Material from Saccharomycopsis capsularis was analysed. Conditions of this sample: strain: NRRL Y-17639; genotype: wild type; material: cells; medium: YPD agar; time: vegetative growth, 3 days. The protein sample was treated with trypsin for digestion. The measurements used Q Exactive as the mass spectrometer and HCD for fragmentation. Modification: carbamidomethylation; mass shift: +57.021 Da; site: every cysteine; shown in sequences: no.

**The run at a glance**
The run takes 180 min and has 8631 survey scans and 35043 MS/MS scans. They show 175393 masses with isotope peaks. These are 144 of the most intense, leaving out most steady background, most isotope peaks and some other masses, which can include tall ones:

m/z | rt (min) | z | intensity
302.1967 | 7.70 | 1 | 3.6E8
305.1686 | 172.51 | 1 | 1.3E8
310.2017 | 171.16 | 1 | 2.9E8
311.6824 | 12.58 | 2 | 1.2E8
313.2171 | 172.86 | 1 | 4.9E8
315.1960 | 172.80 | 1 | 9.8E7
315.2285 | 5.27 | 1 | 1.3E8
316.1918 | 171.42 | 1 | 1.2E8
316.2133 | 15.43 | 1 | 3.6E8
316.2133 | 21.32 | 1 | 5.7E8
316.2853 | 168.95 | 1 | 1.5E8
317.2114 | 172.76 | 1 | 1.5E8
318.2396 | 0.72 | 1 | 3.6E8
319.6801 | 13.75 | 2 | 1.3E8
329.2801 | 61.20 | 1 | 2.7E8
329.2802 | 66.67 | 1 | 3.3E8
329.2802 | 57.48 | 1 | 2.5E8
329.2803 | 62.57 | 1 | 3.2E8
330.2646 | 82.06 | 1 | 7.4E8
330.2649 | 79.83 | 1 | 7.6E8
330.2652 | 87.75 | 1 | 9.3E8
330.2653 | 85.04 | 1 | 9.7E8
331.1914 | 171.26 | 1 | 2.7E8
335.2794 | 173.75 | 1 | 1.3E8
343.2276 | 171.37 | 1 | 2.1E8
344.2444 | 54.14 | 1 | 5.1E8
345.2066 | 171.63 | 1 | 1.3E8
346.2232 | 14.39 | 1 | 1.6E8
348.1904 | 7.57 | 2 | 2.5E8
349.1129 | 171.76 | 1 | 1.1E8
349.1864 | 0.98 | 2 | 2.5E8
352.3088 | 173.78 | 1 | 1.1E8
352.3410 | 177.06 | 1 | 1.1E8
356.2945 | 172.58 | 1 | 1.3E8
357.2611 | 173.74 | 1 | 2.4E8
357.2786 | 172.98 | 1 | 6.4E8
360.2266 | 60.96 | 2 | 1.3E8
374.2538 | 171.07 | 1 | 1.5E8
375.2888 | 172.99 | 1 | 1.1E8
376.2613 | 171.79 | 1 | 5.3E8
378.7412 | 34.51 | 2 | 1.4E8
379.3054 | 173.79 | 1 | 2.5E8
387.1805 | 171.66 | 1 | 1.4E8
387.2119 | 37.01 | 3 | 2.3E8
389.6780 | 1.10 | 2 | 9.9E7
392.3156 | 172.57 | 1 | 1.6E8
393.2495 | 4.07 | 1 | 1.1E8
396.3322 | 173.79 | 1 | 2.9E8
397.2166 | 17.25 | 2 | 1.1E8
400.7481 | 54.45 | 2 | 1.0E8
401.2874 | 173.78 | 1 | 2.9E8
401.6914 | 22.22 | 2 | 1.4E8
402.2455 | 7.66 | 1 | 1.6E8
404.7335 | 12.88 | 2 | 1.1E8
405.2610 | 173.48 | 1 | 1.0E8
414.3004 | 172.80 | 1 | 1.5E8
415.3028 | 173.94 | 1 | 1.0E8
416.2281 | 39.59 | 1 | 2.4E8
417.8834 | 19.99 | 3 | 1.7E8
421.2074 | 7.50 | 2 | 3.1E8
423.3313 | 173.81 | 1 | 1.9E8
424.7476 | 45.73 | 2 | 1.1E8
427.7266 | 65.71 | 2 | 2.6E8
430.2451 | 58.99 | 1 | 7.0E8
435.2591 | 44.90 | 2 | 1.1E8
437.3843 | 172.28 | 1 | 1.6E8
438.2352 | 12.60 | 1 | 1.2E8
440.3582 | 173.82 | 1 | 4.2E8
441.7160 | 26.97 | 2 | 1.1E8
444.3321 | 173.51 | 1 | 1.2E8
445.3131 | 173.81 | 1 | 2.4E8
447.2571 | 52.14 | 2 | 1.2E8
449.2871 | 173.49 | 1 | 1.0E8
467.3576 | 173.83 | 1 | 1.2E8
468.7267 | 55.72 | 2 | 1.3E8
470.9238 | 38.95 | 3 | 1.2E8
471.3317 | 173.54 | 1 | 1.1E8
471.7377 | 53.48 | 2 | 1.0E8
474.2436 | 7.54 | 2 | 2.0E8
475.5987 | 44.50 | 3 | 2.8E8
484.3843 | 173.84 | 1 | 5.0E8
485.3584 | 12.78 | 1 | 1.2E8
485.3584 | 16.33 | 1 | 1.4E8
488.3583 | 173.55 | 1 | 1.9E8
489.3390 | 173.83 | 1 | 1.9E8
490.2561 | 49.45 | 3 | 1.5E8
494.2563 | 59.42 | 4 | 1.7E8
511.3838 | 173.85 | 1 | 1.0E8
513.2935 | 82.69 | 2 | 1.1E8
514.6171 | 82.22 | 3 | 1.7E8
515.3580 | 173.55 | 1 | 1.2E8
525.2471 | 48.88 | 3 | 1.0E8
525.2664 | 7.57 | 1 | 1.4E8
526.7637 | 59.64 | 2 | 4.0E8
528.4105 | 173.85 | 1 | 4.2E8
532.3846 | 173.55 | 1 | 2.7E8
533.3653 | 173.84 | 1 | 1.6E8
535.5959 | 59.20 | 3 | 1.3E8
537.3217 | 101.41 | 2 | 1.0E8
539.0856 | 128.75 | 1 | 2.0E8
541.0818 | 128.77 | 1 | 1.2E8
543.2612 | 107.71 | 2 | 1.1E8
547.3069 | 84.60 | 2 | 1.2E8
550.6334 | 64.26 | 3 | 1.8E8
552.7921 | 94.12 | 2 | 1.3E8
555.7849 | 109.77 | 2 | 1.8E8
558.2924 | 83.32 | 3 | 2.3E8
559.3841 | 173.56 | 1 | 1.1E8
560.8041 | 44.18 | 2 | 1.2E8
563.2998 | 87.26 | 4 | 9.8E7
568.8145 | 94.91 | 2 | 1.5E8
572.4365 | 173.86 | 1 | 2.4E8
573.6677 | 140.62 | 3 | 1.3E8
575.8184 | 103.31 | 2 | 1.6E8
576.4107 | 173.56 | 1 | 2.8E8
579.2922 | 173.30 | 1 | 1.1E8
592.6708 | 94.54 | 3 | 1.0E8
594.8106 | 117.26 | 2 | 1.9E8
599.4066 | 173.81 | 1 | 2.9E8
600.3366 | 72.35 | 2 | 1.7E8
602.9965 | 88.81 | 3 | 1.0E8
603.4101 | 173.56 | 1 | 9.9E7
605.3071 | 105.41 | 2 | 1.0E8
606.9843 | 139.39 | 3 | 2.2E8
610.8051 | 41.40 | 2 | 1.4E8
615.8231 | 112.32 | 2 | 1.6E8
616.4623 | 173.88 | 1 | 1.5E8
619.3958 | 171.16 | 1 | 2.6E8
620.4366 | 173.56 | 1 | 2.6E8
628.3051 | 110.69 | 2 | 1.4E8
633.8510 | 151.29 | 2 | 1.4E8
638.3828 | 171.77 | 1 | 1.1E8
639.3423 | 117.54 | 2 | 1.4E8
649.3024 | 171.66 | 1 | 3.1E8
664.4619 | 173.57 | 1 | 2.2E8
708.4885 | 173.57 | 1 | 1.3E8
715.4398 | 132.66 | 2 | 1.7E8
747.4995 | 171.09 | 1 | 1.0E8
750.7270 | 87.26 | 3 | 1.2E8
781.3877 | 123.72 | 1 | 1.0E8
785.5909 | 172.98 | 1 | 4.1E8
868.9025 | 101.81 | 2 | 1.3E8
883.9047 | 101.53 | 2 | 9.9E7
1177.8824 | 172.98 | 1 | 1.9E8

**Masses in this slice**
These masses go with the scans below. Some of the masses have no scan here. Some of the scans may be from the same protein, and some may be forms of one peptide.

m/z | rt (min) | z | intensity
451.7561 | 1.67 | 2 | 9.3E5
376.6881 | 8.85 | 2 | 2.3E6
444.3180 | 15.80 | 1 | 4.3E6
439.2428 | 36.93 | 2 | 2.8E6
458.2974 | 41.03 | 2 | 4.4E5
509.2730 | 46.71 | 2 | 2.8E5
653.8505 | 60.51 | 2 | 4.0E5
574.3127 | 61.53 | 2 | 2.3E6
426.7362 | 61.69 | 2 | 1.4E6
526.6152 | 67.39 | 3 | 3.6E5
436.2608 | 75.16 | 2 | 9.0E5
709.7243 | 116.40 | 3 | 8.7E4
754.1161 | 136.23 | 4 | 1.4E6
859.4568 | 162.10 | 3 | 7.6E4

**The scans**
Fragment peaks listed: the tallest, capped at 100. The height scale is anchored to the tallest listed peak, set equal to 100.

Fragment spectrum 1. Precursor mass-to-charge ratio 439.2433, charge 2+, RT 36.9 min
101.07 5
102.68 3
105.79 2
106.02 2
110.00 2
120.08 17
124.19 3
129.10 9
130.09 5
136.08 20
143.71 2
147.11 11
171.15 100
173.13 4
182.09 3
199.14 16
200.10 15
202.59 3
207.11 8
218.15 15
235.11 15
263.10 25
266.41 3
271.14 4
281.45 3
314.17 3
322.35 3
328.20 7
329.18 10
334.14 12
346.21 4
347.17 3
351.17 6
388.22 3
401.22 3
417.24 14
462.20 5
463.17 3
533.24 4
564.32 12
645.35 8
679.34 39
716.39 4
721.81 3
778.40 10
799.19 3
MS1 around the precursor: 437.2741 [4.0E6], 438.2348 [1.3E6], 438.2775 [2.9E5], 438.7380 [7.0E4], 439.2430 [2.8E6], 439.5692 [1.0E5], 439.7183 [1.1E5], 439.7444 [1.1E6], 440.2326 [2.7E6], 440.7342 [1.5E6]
Peaks accounted for: {"a_2": 171.15, "y_6": 679.34, "int. DF": 263.10, "immonium F": 120.08, "b_2": 199.14, "int. AQ": 200.10, "int. DF-28": 235.11, "y_2": 218.15, "y_4": 417.24, "int. DFA": 334.14, "y_5": 564.32, "y_1": 147.11, "y_3-17": 329.18, "y_7": 778.40, "y_1-18": 129.10, "y_3-18": 328.20, "immonium Q": 101.07, "int. DFAQ": 462.20, "y_1-17": 130.09, "int. AQA": 271.14, "y_3": 346.21, "int. FAQ": 347.17, "b_3": 314.17}
Best match: VVDFAQAK - 99%
From: Rab family GTPase (DASC09_058000, A0AAV5QVB4, Saccharomycopsis crataegensis)

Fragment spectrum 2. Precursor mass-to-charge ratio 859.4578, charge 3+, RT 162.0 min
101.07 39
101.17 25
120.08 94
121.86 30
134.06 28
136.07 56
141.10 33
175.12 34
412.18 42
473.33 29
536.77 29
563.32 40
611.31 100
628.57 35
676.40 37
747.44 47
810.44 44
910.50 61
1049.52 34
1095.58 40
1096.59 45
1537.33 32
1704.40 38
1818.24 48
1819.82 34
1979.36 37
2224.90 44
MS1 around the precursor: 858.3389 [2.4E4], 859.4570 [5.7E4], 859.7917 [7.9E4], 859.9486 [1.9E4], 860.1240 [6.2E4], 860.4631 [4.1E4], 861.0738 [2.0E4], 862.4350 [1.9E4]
Peaks accounted for: {"b_12(2+)": 611.31, "immonium F": 120.08, "y_7": 910.50, "immonium Y": 136.07, "y_6": 747.44, "y_9 iso1": 1096.59, "b_8": 810.44, "int. PAQD": 412.18, "y_4": 563.32, "y_9": 1095.58, "y_5": 676.40, "y_1": 175.12}
Best match: PGVSVRDVPAQDFINAYALFLQR - 90%
From: S16a (DASC09_011340, A0AAV5QHH3, Saccharomycopsis crataegensis)

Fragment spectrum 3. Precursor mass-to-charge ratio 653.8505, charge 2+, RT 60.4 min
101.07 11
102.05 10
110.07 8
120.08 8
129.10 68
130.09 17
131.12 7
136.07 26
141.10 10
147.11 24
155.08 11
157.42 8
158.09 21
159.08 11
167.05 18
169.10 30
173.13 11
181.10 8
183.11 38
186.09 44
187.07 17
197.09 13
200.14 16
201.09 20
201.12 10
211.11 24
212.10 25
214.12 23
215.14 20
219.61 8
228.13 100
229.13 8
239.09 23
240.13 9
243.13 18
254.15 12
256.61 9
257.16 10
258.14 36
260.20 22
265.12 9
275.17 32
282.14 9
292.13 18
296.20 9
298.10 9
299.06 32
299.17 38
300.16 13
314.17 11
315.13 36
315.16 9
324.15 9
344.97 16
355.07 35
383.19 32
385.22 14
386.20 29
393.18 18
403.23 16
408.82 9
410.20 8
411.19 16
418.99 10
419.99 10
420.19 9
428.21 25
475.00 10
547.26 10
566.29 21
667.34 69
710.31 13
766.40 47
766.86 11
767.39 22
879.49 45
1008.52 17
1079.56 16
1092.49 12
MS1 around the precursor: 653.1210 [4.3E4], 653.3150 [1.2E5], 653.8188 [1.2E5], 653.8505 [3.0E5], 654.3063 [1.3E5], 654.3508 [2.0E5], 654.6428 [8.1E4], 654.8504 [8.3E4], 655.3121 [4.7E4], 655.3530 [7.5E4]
Peaks accounted for: {"b_2": 228.13, "y_5": 667.34, "y_1-18": 129.10, "y_6": 766.40, "y_7": 879.49, "b_3": 299.17, "y_2-17": 258.14, "int. NAE": 315.13, "y_2": 275.17, "y_3-17": 386.20, "immonium Y": 136.07, "b_4": 428.21, "b_2-17": 211.11, "y_1": 147.11, "y_4": 566.29, "y_1-17": 130.09, "b_4-17": 411.19, "y_3": 403.23, "y_9": 1079.56, "a_2": 200.14, "y_3-18": 385.22, "immonium Q": 101.07, "int. AEL": 314.17, "immonium E": 102.05, "y_2-18": 257.16, "b_3-17": 282.14, "b_4-18": 410.20}
Best match: INAELVTYQQK - 99%
From: Vps60 protein (DASC09_038610, A0AAV5QP96, Saccharomycopsis crataegensis)

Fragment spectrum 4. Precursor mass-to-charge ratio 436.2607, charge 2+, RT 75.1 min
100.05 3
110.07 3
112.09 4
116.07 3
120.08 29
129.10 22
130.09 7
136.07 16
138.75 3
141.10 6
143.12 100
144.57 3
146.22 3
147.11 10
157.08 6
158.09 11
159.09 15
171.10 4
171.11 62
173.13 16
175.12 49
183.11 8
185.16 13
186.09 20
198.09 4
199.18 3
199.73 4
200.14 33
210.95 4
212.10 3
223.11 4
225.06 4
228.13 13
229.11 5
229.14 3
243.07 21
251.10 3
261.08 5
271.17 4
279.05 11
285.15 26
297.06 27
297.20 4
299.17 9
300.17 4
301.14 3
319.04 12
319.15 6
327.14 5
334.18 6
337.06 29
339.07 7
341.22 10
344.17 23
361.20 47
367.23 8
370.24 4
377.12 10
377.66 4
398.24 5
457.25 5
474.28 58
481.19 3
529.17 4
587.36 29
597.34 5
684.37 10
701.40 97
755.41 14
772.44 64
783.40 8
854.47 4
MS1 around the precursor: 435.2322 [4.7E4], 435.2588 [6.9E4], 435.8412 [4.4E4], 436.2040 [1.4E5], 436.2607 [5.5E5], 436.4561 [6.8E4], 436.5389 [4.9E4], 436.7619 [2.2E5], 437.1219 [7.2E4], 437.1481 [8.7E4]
Peaks accounted for: {"a_2": 143.12, "y_5": 701.40, "y_6": 772.44, "b_2": 171.11, "y_3": 474.28, "y_1": 175.12, "y_2": 361.20, "int. NI-28": 200.14, "y_4": 587.36, "b_3": 285.15, "y_2-17": 344.17, "int. AN": 186.09, "immonium W": 159.09, "y_6-17": 755.41, "int. NI": 228.13, "y_1-17": 158.09, "int. NII": 341.22, "y_5-17": 684.37, "int. ANI": 299.17, "b_4": 398.24, "y_3-17": 457.25, "immonium R-17": 112.09, "a_4": 370.24, "int. IW": 300.17}
Best match: VANIIWR - 99%
From: Uncharacterized protein (DASC09_003290, A0AAV5QEA5, Saccharomycopsis crataegensis)

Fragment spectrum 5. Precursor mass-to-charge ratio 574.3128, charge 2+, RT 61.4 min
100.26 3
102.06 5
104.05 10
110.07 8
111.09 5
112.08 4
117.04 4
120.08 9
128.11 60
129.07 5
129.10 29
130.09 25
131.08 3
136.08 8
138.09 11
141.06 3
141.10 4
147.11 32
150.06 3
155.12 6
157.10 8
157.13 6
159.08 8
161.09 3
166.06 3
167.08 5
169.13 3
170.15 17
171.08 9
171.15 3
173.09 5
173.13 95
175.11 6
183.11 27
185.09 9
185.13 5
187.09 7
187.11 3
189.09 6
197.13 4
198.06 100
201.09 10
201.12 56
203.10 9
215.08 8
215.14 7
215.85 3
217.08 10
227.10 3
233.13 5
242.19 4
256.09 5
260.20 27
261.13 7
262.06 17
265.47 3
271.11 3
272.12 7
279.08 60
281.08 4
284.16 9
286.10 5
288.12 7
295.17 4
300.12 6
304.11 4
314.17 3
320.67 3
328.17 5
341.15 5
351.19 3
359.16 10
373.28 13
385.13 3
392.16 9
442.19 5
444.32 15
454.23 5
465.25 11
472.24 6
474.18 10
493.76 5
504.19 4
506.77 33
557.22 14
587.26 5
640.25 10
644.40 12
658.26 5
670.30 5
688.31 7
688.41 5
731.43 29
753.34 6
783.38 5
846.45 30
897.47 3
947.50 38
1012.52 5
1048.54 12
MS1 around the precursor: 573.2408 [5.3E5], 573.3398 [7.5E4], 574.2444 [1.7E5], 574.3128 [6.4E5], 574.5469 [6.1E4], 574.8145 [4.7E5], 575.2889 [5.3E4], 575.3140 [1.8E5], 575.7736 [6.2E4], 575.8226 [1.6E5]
Peaks accounted for: {"a_2": 173.13, "b_2": 201.12, "y_9": 947.50, "y_1": 147.11, "y_8": 846.45, "y_1-18": 129.10, "y_7": 731.43, "b_2-18": 183.11, "y_2": 260.20, "y_1-17": 130.09, "y_4": 444.32, "y_3": 373.28, "y_6": 644.40, "y_9-18(2+)": 465.25, "int. SAEA": 359.16, "b_3-18": 284.16, "int. AEA": 272.12, "int. SAE": 288.12, "immonium E": 102.06, "int. TDS-18": 286.10, "y_2-18": 242.19, "int. TDS": 304.11, "int. EAI": 314.17}
Best match: VTTDSAEAILK - 99%
From: Isocitrate dehydrogenase [NADP] (DASC09_058140, A0AAV5QV52, Saccharomycopsis crataegensis)

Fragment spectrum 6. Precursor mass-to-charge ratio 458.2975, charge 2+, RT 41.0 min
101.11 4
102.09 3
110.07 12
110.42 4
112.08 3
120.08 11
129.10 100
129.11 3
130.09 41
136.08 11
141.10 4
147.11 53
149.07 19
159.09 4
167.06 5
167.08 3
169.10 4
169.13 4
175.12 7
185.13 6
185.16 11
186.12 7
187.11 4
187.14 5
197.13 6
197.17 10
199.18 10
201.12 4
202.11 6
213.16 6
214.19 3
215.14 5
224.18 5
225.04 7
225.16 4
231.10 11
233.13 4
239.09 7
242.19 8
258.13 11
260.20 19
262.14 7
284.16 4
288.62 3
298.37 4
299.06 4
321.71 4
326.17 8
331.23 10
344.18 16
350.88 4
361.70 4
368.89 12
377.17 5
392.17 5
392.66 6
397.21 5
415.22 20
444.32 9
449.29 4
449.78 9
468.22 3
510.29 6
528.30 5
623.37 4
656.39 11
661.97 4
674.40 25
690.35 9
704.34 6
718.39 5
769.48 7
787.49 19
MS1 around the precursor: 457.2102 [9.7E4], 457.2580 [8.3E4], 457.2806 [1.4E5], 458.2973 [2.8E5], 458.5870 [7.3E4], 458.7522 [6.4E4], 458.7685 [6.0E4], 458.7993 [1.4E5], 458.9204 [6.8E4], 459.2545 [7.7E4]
Peaks accounted for: {"y_1-18": 129.10, "y_1": 147.11, "y_1-17": 130.09, "y_6": 674.40, "int. TEIA": 415.22, "y_7": 787.49, "y_2": 260.20, "int. LTE": 344.18, "b_6": 656.39, "y_3": 331.23, "y_4": 444.32, "precursor-17(2+)": 449.78, "b_2": 242.19, "int. LTE-18": 326.17, "b_7": 769.48, "b_2-18": 224.18, "precursor-18(2+)": 449.29, "b_2-17": 225.16, "a_1": 101.11, "a_2": 214.19}
Best match: KLTEIAIK - 99%
From: Nrd1 complex RNA-binding subunit (DASC09_053470, A0AAV5QT17, Saccharomycopsis crataegensis)

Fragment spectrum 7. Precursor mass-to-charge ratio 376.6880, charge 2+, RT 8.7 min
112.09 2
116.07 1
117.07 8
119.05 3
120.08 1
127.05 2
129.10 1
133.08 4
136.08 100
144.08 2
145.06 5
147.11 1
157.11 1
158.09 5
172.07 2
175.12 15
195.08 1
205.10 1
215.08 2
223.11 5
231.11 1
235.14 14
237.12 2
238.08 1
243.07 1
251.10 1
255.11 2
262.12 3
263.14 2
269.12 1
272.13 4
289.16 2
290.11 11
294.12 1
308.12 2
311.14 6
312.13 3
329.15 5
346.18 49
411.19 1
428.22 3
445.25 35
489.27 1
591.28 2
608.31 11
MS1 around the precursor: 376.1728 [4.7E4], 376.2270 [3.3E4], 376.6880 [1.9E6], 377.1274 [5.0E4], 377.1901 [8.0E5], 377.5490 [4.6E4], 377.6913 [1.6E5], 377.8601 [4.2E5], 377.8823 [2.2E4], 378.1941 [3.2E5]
Peaks accounted for: {"immonium Y": 136.08, "y_3": 346.18, "y_4": 445.25, "y_1": 175.12, "int. YV-28": 235.14, "b_3-18": 290.11, "y_5": 608.31, "a_2": 117.07, "int. SY-28": 223.11, "b_2": 145.06, "y_3-17": 329.15, "y_1-17": 158.09, "y_2-17": 272.13, "y_4-17": 428.22, "b_2-18": 127.05, "int. GN": 172.07, "b_3": 308.12, "y_2": 289.16, "int. GN-28": 144.08, "immonium R-17": 112.09, "y_5-17": 591.28, "int. YV": 263.14, "int. SY": 251.10, "y_1-18": 157.11}
Best match: GSYVGNR - 99%
From: alcohol dehydrogenase (DASC09_031580, A0AAV5QNU6, Saccharomycopsis crataegensis)

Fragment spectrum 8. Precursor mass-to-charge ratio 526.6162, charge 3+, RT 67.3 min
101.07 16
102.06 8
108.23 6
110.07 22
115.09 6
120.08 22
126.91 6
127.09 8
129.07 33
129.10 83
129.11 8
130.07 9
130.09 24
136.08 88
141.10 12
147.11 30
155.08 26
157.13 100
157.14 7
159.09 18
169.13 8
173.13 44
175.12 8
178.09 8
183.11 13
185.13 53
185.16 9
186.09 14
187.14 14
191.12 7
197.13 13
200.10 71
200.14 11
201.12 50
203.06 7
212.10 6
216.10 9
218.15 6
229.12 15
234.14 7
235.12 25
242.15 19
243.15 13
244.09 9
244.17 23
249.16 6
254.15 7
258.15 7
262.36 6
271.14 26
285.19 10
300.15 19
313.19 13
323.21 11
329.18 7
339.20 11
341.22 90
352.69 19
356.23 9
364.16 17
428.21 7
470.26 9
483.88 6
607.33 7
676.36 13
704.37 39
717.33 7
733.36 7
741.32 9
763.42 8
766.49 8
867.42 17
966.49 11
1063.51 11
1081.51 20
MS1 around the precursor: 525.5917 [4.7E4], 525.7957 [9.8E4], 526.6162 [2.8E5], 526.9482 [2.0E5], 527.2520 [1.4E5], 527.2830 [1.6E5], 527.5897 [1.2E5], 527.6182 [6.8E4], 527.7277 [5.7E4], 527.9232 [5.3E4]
Peaks accounted for: -
Best match: none found

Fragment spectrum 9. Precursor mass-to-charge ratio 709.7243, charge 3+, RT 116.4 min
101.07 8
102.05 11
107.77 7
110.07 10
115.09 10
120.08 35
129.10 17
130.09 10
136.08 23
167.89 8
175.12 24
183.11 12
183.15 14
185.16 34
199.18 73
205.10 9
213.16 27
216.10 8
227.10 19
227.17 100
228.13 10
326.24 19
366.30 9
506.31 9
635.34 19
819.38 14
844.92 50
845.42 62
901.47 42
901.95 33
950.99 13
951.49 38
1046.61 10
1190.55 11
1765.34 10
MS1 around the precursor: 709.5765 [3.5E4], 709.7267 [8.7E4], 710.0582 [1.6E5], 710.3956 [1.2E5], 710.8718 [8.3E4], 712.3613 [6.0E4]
Peaks accounted for: {"b_2": 227.17, "a_2": 199.18, "y_15(2+) iso1": 845.42, "y_15(2+)": 844.92, "y_16(2+)": 901.47, "immonium F": 120.08, "int. LV-28": 185.16, "int. LV": 213.16, "y_1": 175.12, "y_5": 635.34, "b_3": 326.24, "y_17(2+)": 950.99, "immonium E": 102.05, "y_4": 506.31, "int. TN": 216.10}
Best match: ILVLGATNRPNDIDEAFLR - 90%
From: Msp1 protein (DASC09_037130, A0AAV5QQF5, Saccharomycopsis crataegensis)

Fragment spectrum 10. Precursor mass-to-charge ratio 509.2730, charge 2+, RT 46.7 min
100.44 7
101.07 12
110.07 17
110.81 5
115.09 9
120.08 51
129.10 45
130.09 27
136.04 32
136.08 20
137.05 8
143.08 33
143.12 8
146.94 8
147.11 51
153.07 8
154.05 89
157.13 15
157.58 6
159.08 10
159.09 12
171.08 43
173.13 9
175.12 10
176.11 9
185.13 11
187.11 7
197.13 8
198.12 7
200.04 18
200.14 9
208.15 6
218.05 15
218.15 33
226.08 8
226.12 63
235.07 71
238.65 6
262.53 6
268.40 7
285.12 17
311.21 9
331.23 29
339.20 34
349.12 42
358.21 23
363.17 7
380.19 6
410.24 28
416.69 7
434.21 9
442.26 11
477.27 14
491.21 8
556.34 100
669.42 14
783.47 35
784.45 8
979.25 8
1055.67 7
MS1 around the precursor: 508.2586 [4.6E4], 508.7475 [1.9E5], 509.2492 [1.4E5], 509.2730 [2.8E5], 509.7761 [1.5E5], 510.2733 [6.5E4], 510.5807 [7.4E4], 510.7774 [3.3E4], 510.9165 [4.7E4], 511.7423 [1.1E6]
Peaks accounted for: {"y_5": 556.34, "b_2": 235.07, "y_1": 147.11, "y_1-18": 129.10, "b_2-64": 171.08, "b_3": 349.12, "y_7": 783.47, "int. LPQ": 339.20, "y_2": 218.15, "y_3": 331.23, "int. PQLA": 410.24, "y_1-17": 130.09, "b_3-64": 285.12, "precursor-64(2+)": 477.27, "y_6": 669.42, "immonium Q": 101.07, "y_4-17": 442.26, "y_2-18": 200.14}
Best match: SM[+15.9949]NLPQLAK - 99%
From: ESCRT-III subunit protein (DASC09_001190, A0AAV5QDM8, Saccharomycopsis crataegensis)

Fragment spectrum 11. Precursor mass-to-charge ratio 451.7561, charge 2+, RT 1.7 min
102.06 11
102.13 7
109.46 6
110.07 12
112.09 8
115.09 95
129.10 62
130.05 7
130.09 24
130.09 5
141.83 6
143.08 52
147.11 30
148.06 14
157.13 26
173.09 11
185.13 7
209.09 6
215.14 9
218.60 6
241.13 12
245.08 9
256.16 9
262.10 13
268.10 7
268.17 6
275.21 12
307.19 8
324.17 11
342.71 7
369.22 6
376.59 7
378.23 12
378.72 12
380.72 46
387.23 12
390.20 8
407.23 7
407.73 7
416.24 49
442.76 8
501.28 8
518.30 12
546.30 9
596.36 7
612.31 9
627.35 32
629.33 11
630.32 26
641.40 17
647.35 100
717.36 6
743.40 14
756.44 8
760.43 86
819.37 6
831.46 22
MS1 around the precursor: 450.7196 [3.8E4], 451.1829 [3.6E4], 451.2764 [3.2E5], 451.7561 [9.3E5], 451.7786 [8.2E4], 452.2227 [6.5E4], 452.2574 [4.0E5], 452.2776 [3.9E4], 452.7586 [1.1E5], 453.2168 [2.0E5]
Peaks accounted for: {"y_5": 647.35, "a_2": 115.09, "y_6": 760.43, "b_2": 143.08, "y_7(2+)": 416.24, "y_6(2+)": 380.72, "y_5-17": 630.32, "y_7": 831.46, "b_6": 641.40, "y_1": 148.06, "y_6-17": 743.40, "y_2": 262.10, "y_4": 518.30, "b_7(2+)": 378.23, "y_5(2+)": 324.17, "y_5-18": 629.33, "immonium E": 102.06, "y_2-17": 245.08, "b_3": 256.16, "y_3": 390.20, "y_7-17(2+)": 407.73, "y_1-18": 130.05, "y_7-18(2+)": 407.23, "b_7-18(2+)": 369.22}
Best match: AAIEKKNE - 90%
From: Aldehyde dehydrogenase 5, mitochondrial (DASC09_036440, A0AAV5QNR9, Saccharomycopsis crataegensis)

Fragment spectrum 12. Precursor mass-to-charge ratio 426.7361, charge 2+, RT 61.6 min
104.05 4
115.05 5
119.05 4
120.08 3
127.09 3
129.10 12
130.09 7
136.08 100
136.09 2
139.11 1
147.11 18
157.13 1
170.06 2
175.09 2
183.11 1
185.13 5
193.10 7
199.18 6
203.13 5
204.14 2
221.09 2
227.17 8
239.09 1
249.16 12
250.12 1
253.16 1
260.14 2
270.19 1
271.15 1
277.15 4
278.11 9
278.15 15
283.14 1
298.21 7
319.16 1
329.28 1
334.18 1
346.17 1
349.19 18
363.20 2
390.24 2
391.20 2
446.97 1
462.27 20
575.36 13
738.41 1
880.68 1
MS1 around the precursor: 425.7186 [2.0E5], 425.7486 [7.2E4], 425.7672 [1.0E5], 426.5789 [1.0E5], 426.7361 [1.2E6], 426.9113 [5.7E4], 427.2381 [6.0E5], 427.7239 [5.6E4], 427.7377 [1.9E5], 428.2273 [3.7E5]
Peaks accounted for: {"immonium Y": 136.08, "y_4": 462.27, "y_1": 147.11, "y_3": 349.19, "y_2": 278.15, "y_5": 575.36, "int. YI-28": 249.16, "y_1-18": 129.10, "b_3": 278.11, "int. II": 227.17, "y_1-17": 130.09, "int. GY-28": 193.10, "int. IIA": 298.21, "int. II-28": 199.18, "b_2": 115.05, "int. IA": 185.13, "int. YI": 277.15, "immonium M": 104.05, "int. YII": 390.24, "a_4": 363.20, "int. GY": 221.09, "b_4": 391.20, "y_2-18": 260.14, "a_3": 250.12, "int. IA-28": 157.13, "y_6": 738.41}
Best match: GGYIIAMK - 99%
From: Isocitrate dehydrogenase [NADP] (DASC09_058140, A0AAV5QV52, Saccharomycopsis crataegensis)

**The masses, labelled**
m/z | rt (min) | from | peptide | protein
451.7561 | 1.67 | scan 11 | AAIEKKNE | Aldehyde dehydrogenase 5, mitochondrial (A0AAV5QNR9)
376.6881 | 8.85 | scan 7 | GSYVGNR | alcohol dehydrogenase (A0AAV5QNU6)
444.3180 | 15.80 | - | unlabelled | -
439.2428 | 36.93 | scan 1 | VVDFAQAK | Rab family GTPase (A0AAV5QVB4)
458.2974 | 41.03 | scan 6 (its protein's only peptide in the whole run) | KLTEIAIK | Nrd1 complex RNA-binding subunit (A0AAV5QT17) (rests on one peptide)
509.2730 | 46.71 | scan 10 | SM[+15.9949]NLPQLAK | ESCRT-III subunit protein (A0AAV5QDM8)
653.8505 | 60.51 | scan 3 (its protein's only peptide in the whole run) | INAELVTYQQK | Vps60 protein (A0AAV5QP96) (rests on one peptide)
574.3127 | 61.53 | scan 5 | VTTDSAEAILK | Isocitrate dehydrogenase [NADP] (A0AAV5QV52)
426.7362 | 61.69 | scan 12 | GGYIIAMK | Isocitrate dehydrogenase [NADP] (A0AAV5QV52)
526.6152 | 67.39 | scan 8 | unlabelled | -
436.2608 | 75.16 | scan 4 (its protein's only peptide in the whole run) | VANIIWR | Uncharacterized protein (A0AAV5QEA5) (rests on one peptide)
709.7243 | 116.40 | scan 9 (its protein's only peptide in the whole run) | ILVLGATNRPNDIDEAFLR | Msp1 protein (A0AAV5QQF5) (rests on one peptide)
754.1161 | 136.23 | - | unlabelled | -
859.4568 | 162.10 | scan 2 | PGVSVRDVPAQDFINAYALFLQR | S16a (A0AAV5QHH3)

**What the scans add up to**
- Scans 5 and 12: 2 peptides of Isocitrate dehydrogenase [NADP] (DASC09_058140, A0AAV5QV52, Saccharomycopsis crataegensis). These scans cover residues 58-68 and 264-271 of its 410 residues.